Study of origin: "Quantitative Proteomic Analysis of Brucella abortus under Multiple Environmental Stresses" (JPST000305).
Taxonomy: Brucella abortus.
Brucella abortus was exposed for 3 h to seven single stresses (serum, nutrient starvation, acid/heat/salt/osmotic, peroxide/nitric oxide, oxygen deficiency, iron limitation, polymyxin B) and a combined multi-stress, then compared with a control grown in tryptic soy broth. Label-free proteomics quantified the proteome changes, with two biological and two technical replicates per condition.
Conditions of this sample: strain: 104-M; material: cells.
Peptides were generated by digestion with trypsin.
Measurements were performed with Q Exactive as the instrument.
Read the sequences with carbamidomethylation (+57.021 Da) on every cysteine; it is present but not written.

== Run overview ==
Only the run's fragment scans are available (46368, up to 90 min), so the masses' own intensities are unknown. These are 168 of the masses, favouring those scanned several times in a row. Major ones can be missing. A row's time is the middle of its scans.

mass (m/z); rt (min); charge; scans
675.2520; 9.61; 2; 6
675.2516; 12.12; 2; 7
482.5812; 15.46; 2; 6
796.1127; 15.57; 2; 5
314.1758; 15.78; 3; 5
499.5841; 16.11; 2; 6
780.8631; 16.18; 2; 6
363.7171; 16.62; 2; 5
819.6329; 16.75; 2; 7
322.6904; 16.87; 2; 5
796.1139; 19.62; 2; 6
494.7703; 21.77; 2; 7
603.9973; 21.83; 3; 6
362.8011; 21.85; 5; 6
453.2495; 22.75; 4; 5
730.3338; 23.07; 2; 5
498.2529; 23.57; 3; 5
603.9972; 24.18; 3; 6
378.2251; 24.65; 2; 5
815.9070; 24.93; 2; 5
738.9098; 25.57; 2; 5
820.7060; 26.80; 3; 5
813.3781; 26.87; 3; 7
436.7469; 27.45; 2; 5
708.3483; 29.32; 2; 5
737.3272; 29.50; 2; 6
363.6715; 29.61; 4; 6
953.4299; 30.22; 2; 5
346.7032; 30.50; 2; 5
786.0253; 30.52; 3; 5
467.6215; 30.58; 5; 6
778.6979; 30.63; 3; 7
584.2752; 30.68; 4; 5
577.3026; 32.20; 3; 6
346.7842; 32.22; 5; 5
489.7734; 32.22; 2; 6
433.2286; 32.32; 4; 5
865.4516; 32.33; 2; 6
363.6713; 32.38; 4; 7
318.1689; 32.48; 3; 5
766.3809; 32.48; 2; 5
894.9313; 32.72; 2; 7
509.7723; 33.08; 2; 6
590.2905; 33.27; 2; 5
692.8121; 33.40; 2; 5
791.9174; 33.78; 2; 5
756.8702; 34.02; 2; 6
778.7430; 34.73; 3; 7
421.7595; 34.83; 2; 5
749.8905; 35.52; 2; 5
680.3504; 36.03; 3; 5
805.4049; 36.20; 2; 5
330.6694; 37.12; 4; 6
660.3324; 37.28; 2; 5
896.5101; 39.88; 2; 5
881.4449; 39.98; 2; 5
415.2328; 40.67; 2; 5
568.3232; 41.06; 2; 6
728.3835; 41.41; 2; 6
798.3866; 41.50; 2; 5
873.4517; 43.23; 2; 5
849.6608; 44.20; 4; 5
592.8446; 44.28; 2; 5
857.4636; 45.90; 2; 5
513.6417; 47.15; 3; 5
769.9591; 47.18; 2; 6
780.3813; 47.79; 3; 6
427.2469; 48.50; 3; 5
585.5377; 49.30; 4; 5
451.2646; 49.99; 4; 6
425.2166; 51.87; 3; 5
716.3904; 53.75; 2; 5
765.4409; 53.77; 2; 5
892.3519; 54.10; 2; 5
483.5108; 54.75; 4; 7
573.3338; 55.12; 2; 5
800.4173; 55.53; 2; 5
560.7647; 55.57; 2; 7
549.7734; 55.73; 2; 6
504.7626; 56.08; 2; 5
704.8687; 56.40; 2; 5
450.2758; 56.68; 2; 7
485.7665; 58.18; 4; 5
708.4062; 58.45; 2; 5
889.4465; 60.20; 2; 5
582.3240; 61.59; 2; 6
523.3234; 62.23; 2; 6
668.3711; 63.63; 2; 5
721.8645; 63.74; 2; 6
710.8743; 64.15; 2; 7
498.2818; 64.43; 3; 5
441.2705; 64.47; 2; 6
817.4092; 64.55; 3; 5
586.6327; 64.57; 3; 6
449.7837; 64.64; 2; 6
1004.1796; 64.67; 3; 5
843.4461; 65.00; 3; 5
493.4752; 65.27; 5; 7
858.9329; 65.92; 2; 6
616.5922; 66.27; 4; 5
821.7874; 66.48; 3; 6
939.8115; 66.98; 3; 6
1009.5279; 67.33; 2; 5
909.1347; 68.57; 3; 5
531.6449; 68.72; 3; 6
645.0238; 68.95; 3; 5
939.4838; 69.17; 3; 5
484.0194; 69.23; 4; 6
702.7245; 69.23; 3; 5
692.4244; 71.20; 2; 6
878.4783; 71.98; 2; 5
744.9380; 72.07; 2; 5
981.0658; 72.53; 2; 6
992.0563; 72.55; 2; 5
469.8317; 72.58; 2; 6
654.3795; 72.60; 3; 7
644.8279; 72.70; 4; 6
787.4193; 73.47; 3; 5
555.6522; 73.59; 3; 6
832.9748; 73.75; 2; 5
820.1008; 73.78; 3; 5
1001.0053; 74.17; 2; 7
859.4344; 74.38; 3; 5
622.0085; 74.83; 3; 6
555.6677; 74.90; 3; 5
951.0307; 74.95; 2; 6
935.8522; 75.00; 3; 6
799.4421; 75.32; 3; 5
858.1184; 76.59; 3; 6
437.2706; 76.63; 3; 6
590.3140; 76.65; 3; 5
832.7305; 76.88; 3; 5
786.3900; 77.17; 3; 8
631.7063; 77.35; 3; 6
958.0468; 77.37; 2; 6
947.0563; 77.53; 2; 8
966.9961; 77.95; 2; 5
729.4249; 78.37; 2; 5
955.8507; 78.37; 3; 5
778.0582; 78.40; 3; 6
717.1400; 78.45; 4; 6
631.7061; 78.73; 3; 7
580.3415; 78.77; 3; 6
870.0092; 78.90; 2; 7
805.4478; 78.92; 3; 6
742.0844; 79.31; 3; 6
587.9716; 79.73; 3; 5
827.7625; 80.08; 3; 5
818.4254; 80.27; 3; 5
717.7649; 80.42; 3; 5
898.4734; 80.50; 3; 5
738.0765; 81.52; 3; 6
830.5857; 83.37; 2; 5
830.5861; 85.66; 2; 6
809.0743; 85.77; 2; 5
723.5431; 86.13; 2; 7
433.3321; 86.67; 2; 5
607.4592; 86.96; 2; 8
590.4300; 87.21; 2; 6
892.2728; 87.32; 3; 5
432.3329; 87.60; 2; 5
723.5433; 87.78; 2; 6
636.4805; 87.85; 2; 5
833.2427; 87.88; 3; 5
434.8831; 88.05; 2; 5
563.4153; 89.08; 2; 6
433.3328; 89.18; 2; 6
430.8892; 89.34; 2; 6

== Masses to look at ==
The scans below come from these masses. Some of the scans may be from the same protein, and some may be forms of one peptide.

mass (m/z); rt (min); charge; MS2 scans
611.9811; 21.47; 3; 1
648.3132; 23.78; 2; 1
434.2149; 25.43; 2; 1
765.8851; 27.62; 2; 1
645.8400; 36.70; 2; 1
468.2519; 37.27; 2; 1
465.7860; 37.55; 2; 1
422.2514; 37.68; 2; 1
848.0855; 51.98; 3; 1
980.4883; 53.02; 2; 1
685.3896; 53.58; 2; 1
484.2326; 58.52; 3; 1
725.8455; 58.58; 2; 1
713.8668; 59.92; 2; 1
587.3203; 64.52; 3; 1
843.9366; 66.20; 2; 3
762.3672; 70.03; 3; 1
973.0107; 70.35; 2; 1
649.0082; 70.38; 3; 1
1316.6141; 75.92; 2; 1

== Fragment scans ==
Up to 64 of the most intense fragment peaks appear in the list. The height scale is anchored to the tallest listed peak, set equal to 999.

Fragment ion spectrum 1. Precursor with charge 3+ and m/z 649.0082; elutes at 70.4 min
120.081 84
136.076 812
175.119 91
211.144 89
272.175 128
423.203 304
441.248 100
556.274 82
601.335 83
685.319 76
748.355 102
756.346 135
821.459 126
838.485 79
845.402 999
Call: WLTPILNYVPGASKDEAA
Match confidence: weak, 60%
Next best: none
Protein: Methionine synthase (metH, Q57FI9), if the peptide is right
Annotation: {"845.40": "y9", "136.08": "immonium Y", "423.20": "y9 2+", "272.18": "a2", "821.46": "b7-NH3", "748.36": "y8", "441.25": "int(PGASK)", "211.14": "int(PI)", "601.34": "int(PILNY)", "556.27": "int(PGASKD)", "838.49": "b7"}

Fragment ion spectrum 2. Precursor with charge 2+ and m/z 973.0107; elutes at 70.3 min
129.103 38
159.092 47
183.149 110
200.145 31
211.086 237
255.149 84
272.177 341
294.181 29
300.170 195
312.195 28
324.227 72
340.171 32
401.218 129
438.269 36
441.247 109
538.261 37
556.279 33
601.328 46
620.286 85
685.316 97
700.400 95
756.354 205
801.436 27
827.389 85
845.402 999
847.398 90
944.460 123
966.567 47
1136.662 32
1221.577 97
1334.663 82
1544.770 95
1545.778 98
Call: WLTPILNYVPGASKDEAA
Match confidence: strong, 90%
Next best: none
Protein: Methionine synthase (metH, Q57FI9)
Annotation: {"845.40": "y9", "272.18": "a2", "300.17": "b2", "401.22": "b3", "944.46": "y10", "441.25": "int(PGASK)", "1545.78": "y15 isotope", "1221.58": "y12", "700.40": "int(PILNYV)", "1544.77": "y15", "620.29": "y6", "827.39": "y9-H2O", "1334.66": "y13", "324.23": "int(PIL)", "159.09": "immonium W", "438.27": "int(PILN)"}

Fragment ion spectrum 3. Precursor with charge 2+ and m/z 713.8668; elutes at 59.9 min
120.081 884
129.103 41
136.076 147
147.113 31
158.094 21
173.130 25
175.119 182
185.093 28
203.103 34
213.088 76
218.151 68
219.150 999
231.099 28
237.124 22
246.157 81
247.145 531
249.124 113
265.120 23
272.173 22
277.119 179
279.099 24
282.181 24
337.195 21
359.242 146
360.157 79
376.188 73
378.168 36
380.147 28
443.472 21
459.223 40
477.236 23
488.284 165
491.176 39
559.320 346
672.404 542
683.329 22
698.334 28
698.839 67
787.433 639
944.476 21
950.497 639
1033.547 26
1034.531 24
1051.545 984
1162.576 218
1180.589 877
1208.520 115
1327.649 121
Call: VFETYDLAEIAR
Match confidence: very strong, 99%
Next best: none
Protein: Methionine synthase (metH, Q57FI9)
Annotation: {"219.15": "a2", "1051.55": "y9", "120.08": "immonium F", "1180.59": "y10", "787.43": "y7", "950.50": "y8", "672.40": "y6", "247.15": "b2", "559.32": "y5", "1162.58": "y10-H2O", "175.12": "y1", "277.12": "int(FE)", "488.28": "y4", "136.08": "immonium Y", "359.24": "y3", "1327.65": "y11", "249.12": "int(FE-CO)", "246.16": "y2", "360.16": "int(FET-H2O)", "213.09": "int(ET-H2O)", "376.19": "b3", "459.22": "b4-H2O", "378.17": "int(FET)", "203.10": "int(ET-CO)", "380.15": "int(TYD)", "231.10": "int(ET)", "279.10": "int(YD)", "477.24": "b4", "265.12": "int(TY)", "237.12": "int(TY-CO)", "158.09": "y1-NH3"}

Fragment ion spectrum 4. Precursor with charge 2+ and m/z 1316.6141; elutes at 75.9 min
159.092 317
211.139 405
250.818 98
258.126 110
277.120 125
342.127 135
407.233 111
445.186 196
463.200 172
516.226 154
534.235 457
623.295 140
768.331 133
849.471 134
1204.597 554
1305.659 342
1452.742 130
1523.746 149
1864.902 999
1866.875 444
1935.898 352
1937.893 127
Call: EFWAYAPDEAFTPEELISEPYK
Match confidence: very strong, 99%
Next best: none
Protein: Methionine synthase (metH, Q57FI9)
Annotation: {"1864.90": "y16", "1204.60": "y10", "534.24": "b4", "1935.90": "y17", "1305.66": "y11", "159.09": "immonium W", "445.19": "b3-H2O", "463.20": "b3", "516.23": "b4-H2O", "1523.75": "y13", "623.30": "y5", "342.13": "int(PDE)", "849.47": "y7", "768.33": "b6", "1452.74": "y12", "277.12": "b2", "407.23": "y3", "258.13": "int(WA)"}

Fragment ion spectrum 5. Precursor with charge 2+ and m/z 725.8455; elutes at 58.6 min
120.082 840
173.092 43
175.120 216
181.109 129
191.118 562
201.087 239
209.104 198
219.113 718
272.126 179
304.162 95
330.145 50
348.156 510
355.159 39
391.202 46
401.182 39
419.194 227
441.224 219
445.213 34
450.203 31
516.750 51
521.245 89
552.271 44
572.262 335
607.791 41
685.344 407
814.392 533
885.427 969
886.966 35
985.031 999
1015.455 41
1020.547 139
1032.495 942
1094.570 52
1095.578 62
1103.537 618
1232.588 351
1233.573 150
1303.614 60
Call: FAEAFAELMHER
Match confidence: very strong, 99%
Next best: none
Protein: Methionine synthase (metH, Q57FI9)
Annotation: {"885.43": "y7", "1032.50": "y8", "120.08": "immonium F", "219.11": "b2", "1103.54": "y9", "191.12": "a2", "814.39": "y6", "348.16": "b3", "685.34": "y5", "1232.59": "y10", "572.26": "y4", "201.09": "int(AE)", "419.19": "b4", "441.22": "y3", "175.12": "y1", "272.13": "int(AEA)", "304.16": "y2", "1303.61": "y11", "516.75": "y8 2+", "330.15": "b3-H2O", "552.27": "y9 2+", "173.09": "int(AE-CO)", "607.79": "y10-H2O 2+", "401.18": "b4-H2O", "445.21": "int(AELM)"}

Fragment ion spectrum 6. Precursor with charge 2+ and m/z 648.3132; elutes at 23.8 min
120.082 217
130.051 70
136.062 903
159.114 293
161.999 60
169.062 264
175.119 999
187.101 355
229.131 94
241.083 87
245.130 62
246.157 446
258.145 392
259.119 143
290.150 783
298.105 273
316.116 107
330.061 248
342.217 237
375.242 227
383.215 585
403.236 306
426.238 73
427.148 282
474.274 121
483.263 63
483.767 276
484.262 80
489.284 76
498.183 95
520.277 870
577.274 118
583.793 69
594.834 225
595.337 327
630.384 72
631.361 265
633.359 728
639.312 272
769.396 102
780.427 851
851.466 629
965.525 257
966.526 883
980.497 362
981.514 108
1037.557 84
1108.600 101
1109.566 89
Call: EGEEAFLHHAR
Match confidence: very strong, 99%
Next best: none
Protein: Methionine synthase (metH, Q57FI9)
Annotation: {"175.12": "y1", "520.28": "y4", "780.43": "y6", "633.36": "y5", "851.47": "y7", "383.22": "y3", "246.16": "y2", "980.50": "y8", "427.15": "b4-H2O", "298.11": "b3-H2O", "639.31": "precursor-H2O 2+", "169.06": "b2-H2O", "120.08": "immonium F", "316.12": "b3", "498.18": "b5-H2O", "229.13": "y2-NH3", "1109.57": "y9", "426.24": "y7 2+", "583.79": "y10 2+"}

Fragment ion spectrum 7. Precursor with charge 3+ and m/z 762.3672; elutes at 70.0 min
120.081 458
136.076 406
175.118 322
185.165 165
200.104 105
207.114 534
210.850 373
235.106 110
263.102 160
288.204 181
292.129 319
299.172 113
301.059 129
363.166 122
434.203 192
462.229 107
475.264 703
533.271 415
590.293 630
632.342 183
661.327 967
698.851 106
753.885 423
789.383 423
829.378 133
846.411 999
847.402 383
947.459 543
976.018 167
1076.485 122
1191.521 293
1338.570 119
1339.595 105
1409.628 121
Call: AYGAAVVIMAFDETGQADTQAR
Match confidence: very strong, 99%
Next best: none
Protein: Methionine synthase (metH, Q57FI9)
Annotation: {"846.41": "y8", "661.33": "y6", "475.26": "y4", "590.29": "y5", "947.46": "y9", "207.11": "a2", "120.08": "immonium F", "789.38": "y7", "533.27": "b6", "136.08": "immonium Y", "175.12": "y1", "292.13": "b3", "1191.52": "y11", "434.20": "b5", "632.34": "b7", "263.10": "int(FD)", "829.38": "y8-NH3", "363.17": "b4", "1076.49": "y10", "1409.63": "y13", "299.17": "int(GAAV)", "235.11": "b2", "200.10": "int(QA)"}

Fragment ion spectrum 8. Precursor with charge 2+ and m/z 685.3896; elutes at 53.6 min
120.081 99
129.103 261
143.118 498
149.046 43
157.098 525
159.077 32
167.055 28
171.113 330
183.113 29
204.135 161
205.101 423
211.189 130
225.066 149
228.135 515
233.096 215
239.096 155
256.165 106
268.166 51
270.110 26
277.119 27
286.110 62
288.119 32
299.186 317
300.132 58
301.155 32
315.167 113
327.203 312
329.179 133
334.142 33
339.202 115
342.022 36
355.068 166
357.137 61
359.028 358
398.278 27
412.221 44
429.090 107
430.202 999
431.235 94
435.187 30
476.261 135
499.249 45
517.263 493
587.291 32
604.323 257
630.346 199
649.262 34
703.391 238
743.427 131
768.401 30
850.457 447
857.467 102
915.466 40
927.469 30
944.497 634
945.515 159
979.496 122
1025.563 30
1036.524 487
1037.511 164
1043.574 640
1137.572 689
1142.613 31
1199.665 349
Call: AVGVVSNLLSPEGK
Match confidence: very strong, 99%
Next best: none
Protein: Methionine synthase (metH, Q57FI9)
Annotation: {"1043.57": "y10", "228.14": "b3", "143.12": "a2", "517.26": "y5", "1199.67": "y12", "171.11": "b2", "327.20": "b4", "129.10": "y1-H2O", "630.35": "y6", "204.14": "y2", "743.43": "y7", "315.17": "y3-H2O", "256.17": "int(VGV)", "857.47": "y8", "499.25": "y5-H2O", "412.22": "y4-H2O", "1025.56": "y10-H2O"}
Apparently also in the isolation window: TMTGEFVQFGPR/2 at m/z 685.33, with b2 233.10, b3 334.14, y4 476.26, y5 604.32, y6 703.39, y7 850.46, y8 979.50, y9 1036.52, y10 1137.57

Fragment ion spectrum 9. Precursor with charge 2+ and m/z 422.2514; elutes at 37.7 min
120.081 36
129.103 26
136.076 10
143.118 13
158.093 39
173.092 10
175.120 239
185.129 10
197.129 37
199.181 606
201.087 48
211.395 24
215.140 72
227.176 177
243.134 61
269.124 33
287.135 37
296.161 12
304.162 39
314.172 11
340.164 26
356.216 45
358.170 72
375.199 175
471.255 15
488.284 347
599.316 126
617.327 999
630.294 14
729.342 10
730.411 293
Call: LLEIAER
Match confidence: strong, 85%
Next best: LIELAER (very weak, 15%)
Leucine and isoleucine cannot be told apart here.
Protein: Methionine synthase (metH, Q57FI9)
Annotation for the leading candidate: {"617.33": "y5", "199.18": "a2", "488.28": "y4", "730.41": "y6", "175.12": "y1", "227.18": "b2", "375.20": "y3", "599.32": "y5-H2O", "358.17": "y3-NH3", "215.14": "int(LE-CO)", "243.13": "int(LE)", "201.09": "int(AE)", "356.22": "b3", "304.16": "y2", "158.09": "y1-NH3", "287.14": "y2-NH3", "471.26": "y4-NH3", "296.16": "int(EIA-H2O)", "314.17": "int(EIA)", "185.13": "int(IA)", "173.09": "int(AE-CO)"}

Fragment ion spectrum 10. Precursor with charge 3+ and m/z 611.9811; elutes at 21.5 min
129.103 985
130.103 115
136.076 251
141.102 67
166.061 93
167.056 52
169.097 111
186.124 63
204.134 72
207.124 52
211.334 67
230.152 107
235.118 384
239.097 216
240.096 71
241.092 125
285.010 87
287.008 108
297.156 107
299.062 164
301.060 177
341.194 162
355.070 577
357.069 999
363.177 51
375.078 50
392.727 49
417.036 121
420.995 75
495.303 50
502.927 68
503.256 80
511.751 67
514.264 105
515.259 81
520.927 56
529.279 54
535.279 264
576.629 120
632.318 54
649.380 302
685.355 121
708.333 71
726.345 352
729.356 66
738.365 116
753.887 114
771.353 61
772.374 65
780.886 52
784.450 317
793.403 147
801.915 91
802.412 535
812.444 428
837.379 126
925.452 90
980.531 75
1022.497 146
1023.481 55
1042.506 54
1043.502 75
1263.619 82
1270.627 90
Call: GIRPAPGYPAQPDHTEK
Match confidence: very strong, 99%
Next best: none
Protein: Methionine synthase (metH, Q57FI9)
Annotation: {"129.10": "y1-H2O", "812.44": "b8", "726.35": "y6", "784.45": "a8", "649.38": "b7", "136.08": "immonium Y", "1022.50": "y9", "837.38": "y7-NH3", "297.16": "int(PAQ)", "514.26": "y4", "925.45": "y8", "980.53": "b10", "708.33": "y6-H2O", "511.75": "y9 2+", "495.30": "b5"}

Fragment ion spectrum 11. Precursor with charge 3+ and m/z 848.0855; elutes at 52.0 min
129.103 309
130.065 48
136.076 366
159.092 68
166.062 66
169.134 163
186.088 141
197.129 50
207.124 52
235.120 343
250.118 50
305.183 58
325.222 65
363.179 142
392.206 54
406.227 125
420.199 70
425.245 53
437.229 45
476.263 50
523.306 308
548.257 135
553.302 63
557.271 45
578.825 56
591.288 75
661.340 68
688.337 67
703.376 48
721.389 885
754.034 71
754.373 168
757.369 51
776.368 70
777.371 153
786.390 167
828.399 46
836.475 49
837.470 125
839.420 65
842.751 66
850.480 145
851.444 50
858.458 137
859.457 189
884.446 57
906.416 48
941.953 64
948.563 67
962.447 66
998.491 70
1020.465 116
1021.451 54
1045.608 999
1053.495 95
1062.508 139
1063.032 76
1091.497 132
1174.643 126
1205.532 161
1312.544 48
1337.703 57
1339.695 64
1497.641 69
Call: ANPHQLDWENYEPVKPAFTGTK
Match confidence: very strong, 99%
Next best: none
Protein: Methionine synthase (metH, Q57FI9)
Annotation: {"1045.61": "y10", "721.39": "y7", "136.08": "immonium Y", "235.12": "int(PH)", "129.10": "y1-H2O", "523.31": "y10 2+", "786.39": "y20 3+", "169.13": "int(PV-CO)", "1205.53": "b10", "777.37": "int(PHQLDW)", "363.18": "int(PHQ)", "186.09": "b2", "548.26": "b5", "1091.50": "b9", "1174.64": "y11", "406.23": "y4", "591.29": "int(PHQLD)", "420.20": "b4", "776.37": "b7", "1497.64": "b12", "159.09": "immonium W", "661.34": "b6", "948.56": "y9", "962.45": "b8", "325.22": "int(PVK)", "553.30": "y5", "305.18": "y3", "1337.70": "y12", "578.83": "y11-H2O 2+", "392.21": "a4", "425.25": "y8 2+", "207.12": "int(PH-CO)", "476.26": "int(PHQL)", "197.13": "int(PV)", "703.38": "y7-H2O"}

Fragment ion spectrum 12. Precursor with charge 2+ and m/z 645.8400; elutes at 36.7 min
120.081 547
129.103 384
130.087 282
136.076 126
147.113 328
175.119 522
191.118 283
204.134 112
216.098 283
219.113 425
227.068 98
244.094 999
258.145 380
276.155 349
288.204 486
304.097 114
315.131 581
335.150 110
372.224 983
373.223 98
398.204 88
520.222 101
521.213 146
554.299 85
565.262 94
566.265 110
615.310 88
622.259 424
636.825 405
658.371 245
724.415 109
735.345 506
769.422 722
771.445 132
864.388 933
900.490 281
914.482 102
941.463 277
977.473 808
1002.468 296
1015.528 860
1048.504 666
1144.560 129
Call: GRYPAILEDEK
Match confidence: very strong, 99%
Next best: none
Protein: Methionine synthase (metH, Q57FI9)
Annotation: {"1015.53": "b9", "636.83": "precursor-H2O 2+", "129.10": "y1-H2O", "258.15": "y2-H2O", "276.16": "y2", "147.11": "y1", "130.09": "y1-NH3", "900.49": "b8", "658.37": "b6", "771.45": "b7", "1144.56": "b10", "136.08": "immonium Y", "914.48": "y8", "520.22": "y4"}
Apparently also in the isolation window: NEALELTGECR/2 at m/z 646.30, with y1 175.12, b2 244.09, b3 315.13, y2 335.15, y4 521.21, y5 622.26, y6 735.35, y7 864.39, y8 977.47, y9 1048.50

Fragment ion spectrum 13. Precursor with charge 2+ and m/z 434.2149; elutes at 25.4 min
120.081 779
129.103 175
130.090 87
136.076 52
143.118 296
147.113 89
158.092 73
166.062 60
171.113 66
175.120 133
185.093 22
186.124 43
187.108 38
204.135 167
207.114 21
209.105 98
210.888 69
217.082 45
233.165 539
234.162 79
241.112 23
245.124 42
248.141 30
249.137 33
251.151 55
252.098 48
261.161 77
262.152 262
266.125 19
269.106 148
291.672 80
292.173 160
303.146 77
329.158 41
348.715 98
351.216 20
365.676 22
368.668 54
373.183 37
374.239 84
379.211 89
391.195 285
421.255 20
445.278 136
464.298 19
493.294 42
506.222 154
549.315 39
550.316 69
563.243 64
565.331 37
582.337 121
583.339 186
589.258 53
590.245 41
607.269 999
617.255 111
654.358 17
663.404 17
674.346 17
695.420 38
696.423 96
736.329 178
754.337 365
Call: LFTDESR
Match confidence: very strong, 99%
Next best: none
Protein: Methionine synthase (metH, Q57FI9)
Annotation: {"607.27": "y5", "120.08": "immonium F", "233.17": "a2", "754.34": "y6", "391.20": "y3", "262.15": "y2", "736.33": "y6-H2O", "506.22": "y4", "175.12": "y1", "261.16": "b2", "158.09": "y1-NH3", "368.67": "y6-H2O 2+", "589.26": "y5-H2O", "217.08": "int(TD)", "245.12": "y2-NH3", "590.25": "y5-NH3", "373.18": "y3-H2O"}

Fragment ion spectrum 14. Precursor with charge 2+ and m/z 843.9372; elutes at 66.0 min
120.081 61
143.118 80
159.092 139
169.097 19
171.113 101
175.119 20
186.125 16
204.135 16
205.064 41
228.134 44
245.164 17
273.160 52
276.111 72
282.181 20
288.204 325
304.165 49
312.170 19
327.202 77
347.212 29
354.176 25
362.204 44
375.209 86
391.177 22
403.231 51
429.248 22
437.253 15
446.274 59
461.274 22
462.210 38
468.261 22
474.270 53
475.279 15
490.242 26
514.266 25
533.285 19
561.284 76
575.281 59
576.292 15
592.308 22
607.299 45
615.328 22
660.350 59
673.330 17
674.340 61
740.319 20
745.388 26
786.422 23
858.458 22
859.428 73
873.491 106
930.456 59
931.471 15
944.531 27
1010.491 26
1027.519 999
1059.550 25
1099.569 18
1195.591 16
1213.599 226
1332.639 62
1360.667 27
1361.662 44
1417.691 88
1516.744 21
Call: AVVGFWPANAVGDDIR
Match confidence: very strong, 99%
Next best: none
Protein: Methionine synthase (metH, Q57FI9)
Annotation: {"1027.52": "y10", "288.20": "y2", "1213.60": "y11", "159.09": "immonium W", "171.11": "b2", "1417.69": "y13", "143.12": "a2", "327.20": "b4", "859.43": "y8", "120.08": "immonium F", "674.34": "y6", "446.27": "a5", "575.28": "y5", "660.35": "b6", "930.46": "y9", "474.27": "b5", "403.23": "y3", "304.17": "int(VGF)", "607.30": "y11 2+", "1361.66": "y12 isotope", "228.13": "int(AVG)", "1360.67": "y12", "1010.49": "y10-NH3", "745.39": "y7", "514.27": "y10 2+", "354.18": "int(PANA)", "391.18": "int(GFW)", "1516.74": "y14", "175.12": "y1", "169.10": "int(PA)", "1195.59": "y11-H2O"}

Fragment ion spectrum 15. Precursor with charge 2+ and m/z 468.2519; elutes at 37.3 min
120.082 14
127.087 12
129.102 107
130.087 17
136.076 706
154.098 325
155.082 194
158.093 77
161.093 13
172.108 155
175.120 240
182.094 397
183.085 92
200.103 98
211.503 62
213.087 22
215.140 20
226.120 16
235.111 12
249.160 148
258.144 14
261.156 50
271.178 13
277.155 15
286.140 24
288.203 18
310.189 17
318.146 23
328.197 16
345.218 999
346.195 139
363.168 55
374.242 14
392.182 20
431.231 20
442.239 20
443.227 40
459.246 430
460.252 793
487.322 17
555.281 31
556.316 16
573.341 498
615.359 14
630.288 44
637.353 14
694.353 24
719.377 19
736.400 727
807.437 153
Call: QAYIDGLR
Match confidence: very strong, 99%
Next best: none
Protein: Methionine synthase (metH, Q57FI9)
Annotation: {"345.22": "y3", "460.25": "y4", "736.40": "y6", "136.08": "immonium Y", "573.34": "y5", "459.25": "precursor-H2O 2+", "182.09": "b2-H2O", "175.12": "y1", "172.11": "a2", "807.44": "y7", "249.16": "int(YI-CO)", "200.10": "b2", "158.09": "y1-NH3", "363.17": "b3", "630.29": "b6-H2O", "443.23": "y4-NH3", "286.14": "int(IDG)", "392.18": "int(YID)", "442.24": "y4-H2O", "719.38": "y6-NH3", "288.20": "y2", "556.32": "y5-NH3", "328.20": "y3-NH3", "277.16": "int(YI)", "271.18": "y2-NH3"}

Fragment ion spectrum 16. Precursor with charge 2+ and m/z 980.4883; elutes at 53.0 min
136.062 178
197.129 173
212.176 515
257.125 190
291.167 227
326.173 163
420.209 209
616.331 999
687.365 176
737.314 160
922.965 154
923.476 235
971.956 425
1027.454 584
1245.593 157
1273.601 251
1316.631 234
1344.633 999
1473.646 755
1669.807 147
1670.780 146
Call: DGRPNVAMADFVAPVESGK
Match confidence: strong, 90%
Next best: none
Protein: Methionine synthase (metH, Q57FI9)
Annotation: {"616.33": "y6", "1344.63": "b13", "1027.45": "b10", "971.96": "precursor-NH3 2+", "1273.60": "b12", "291.17": "y3", "420.21": "y4", "687.37": "y7", "197.13": "int(PV)", "326.17": "int(PVE)", "922.97": "y18 2+", "1669.81": "b16"}

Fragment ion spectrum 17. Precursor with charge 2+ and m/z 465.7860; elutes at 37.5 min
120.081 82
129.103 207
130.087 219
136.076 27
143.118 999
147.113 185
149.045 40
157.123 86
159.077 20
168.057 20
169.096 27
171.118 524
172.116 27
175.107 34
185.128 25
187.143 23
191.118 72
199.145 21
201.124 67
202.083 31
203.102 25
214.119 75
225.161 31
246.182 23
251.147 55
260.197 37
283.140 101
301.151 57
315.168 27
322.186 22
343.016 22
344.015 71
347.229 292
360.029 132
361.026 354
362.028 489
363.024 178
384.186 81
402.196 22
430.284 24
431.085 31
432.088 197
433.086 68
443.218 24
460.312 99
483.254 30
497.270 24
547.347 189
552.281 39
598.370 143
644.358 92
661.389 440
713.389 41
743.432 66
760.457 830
Call: AVVNSISLK
Match confidence: very strong, 99%
Next best: none
Protein: Methionine synthase (metH, Q57FI9)
Annotation: {"143.12": "a2", "760.46": "y7", "661.39": "y6", "347.23": "y3", "130.09": "y1-NH3", "129.10": "y1-H2O", "547.35": "y5", "147.11": "y1", "283.14": "int(VNS-H2O)", "460.31": "y4", "644.36": "y6-NH3", "214.12": "int(VN)", "201.12": "int(SI)", "743.43": "y7-NH3", "301.15": "int(VNS)", "260.20": "y2", "202.08": "int(NS)", "315.17": "int(NSI)", "402.20": "int(NSIS)", "199.15": "int(VV)"}

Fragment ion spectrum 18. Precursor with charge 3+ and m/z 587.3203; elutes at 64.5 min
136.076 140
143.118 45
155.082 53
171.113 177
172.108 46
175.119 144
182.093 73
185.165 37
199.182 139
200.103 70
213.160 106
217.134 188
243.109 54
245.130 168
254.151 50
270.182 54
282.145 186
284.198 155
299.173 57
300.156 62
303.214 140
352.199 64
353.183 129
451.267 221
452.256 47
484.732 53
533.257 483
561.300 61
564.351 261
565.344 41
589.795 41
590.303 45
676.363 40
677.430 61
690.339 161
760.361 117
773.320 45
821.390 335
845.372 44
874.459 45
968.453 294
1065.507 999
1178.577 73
Call: QAVAVLLPFMEEEKR
Match confidence: very strong, 99%
Next best: none
Protein: Methionine synthase (metH, Q57FI9)
Annotation: {"1065.51": "y8", "533.26": "y8 2+", "821.39": "y6", "968.45": "y7", "564.35": "b6-H2O", "451.27": "b5-H2O", "217.13": "int(PF-CO)", "282.15": "b3-NH3", "171.11": "int(AV)", "245.13": "int(PF)", "690.34": "y5", "284.20": "int(AVL)", "175.12": "y1", "303.21": "y2", "353.18": "b4-NH3", "213.16": "int(VL)", "182.09": "b2-H2O", "200.10": "b2", "352.20": "b4-H2O", "677.43": "b7-H2O", "561.30": "y4", "299.17": "b3", "270.18": "int(VAV)", "484.73": "y7 2+", "452.26": "b5-NH3", "172.11": "a2", "143.12": "int(AV-CO)", "589.80": "y9 2+", "185.17": "int(VL-CO)"}

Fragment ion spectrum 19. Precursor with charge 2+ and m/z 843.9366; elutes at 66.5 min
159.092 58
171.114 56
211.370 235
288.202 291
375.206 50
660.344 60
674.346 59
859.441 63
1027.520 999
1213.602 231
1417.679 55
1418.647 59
Same precursor as scan 14 and at about the same time. Recurring here: scan 14's b2, b6, y2, y6, y8, y10, y11 and y13.
Call: AVVGFWPANAVGDDIR
Match confidence: strong, 90%
Next best: none
Protein: Methionine synthase (metH, Q57FI9)
Annotation: {"1027.52": "y10", "288.20": "y2", "1213.60": "y11", "859.44": "y8", "660.34": "b6", "674.35": "y6", "159.09": "immonium W", "171.11": "b2", "1417.68": "y13"}

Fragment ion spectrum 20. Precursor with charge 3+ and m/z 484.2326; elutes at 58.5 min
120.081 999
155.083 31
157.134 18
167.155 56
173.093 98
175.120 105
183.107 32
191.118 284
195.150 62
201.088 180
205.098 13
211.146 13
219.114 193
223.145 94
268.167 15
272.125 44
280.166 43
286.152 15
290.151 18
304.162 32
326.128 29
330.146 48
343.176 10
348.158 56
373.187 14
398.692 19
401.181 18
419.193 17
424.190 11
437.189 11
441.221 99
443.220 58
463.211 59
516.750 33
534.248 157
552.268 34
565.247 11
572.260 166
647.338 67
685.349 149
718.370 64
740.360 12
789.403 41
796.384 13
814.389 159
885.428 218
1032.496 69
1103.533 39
The same neutral mass as scan 5, in a different charge state and at about the same time. Shared peaks include scan 5's y4, y5, y6, y7, y8, y8 2+, y9 and y9 2+.
Call: FAEAFAELMHER
Match confidence: very strong, 99%
Next best: none
Protein: Methionine synthase (metH, Q57FI9)
Annotation: {"120.08": "immonium F", "191.12": "a2", "885.43": "y7", "219.11": "b2", "201.09": "int(AE)", "572.26": "y4", "814.39": "y6", "685.35": "y5", "175.12": "y1", "441.22": "y3", "173.09": "int(AE-CO)", "1032.50": "y8", "443.22": "y7 2+", "348.16": "b3", "330.15": "b3-H2O", "272.13": "int(AEA)", "1103.53": "y9", "552.27": "y9 2+", "516.75": "y8 2+", "304.16": "y2", "398.69": "y6-H2O 2+", "290.15": "int(AFA)", "401.18": "b4-H2O", "419.19": "b4", "286.15": "y2-H2O", "796.38": "y6-H2O", "424.19": "y3-NH3", "343.18": "y5 2+"}
Apparently also in the isolation window: FTMGGAVAALACQR/3 at m/z 484.91, with b4 437.19, y3 463.21, y4 534.25, b6 565.25, y6 718.37, y7 789.40

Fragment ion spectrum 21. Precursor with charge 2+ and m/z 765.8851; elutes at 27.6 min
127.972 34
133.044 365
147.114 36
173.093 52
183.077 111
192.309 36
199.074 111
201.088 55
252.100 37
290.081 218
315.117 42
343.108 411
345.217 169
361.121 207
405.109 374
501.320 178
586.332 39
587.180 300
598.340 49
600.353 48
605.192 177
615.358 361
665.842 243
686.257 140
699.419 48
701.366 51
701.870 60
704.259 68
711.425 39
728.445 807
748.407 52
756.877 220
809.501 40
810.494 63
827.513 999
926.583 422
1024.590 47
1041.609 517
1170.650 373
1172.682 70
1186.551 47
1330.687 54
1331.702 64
Call: EACEDVVLNRPTK
Match confidence: very strong, 99%
Next best: none
Protein: Methionine synthase (metH, Q57FI9)
Annotation: {"827.51": "y7", "728.45": "y6", "1041.61": "y9", "926.58": "y8", "343.11": "b3-H2O", "405.11": "int(CED)", "1170.65": "y10", "133.04": "immonium C(cam)", "615.36": "y5", "587.18": "b5-H2O", "665.84": "y11 2+", "756.88": "precursor-H2O 2+", "290.08": "int(CE)", "361.12": "b3", "501.32": "y4", "605.19": "b5", "345.22": "y3", "686.26": "b6-H2O", "183.08": "b2-H2O", "704.26": "b6", "810.49": "y7-NH3", "701.87": "y12 2+ isotope", "201.09": "b2", "1330.69": "y11", "173.09": "a2", "701.37": "y12 2+", "598.34": "y5-NH3", "1186.55": "b10", "1024.59": "y9-NH3", "809.50": "y7-H2O", "711.43": "y6-NH3", "147.11": "y1"}

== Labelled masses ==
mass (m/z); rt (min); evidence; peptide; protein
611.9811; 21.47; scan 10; GIRPAPGYPAQPDHTEK; metH
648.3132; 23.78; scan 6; EGEEAFLHHAR; metH
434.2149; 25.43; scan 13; LFTDESR; metH
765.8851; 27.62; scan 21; EACEDVVLNRPTK; metH
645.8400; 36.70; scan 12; GRYPAILEDEK; metH
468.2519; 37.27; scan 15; QAYIDGLR; metH
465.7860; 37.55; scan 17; AVVNSISLK; metH
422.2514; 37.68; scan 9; LLEIAER; metH
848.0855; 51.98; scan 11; ANPHQLDWENYEPVKPAFTGTK; metH
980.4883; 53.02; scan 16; DGRPNVAMADFVAPVESGK; metH
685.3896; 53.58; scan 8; AVGVVSNLLSPEGK; metH
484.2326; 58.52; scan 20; FAEAFAELMHER; metH
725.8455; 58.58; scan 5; FAEAFAELMHER; metH
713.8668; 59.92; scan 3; VFETYDLAEIAR; metH
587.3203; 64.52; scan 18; QAVAVLLPFMEEEKR; metH
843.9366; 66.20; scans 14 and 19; AVVGFWPANAVGDDIR; metH
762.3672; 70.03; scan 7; AYGAAVVIMAFDETGQADTQAR; metH
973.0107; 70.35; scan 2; WLTPILNYVPGASKDEAA; metH
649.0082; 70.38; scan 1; WLTPILNYVPGASKDEAA (uncertain); metH, if the peptide is right
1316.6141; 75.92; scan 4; EFWAYAPDEAFTPEELISEPYK; metH

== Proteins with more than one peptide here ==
- Scans 2, 3, 4, 5, 6, 7, 8, 9, 10, 11, 12, 13, 14, 15, 16, 17, 18, 19, 20 and 21: 18 peptides of Methionine synthase (metH, Q57FI9). These scans cover residues 468-487, 491-512, 630-642, 651-657, 746-760, 888-909, 936-969, 984-994, 1023-1045, 1063-1081, 1122-1133, 1137-1175 and 1244-1261 of its 1261 residues. Scan 1 may belong here too.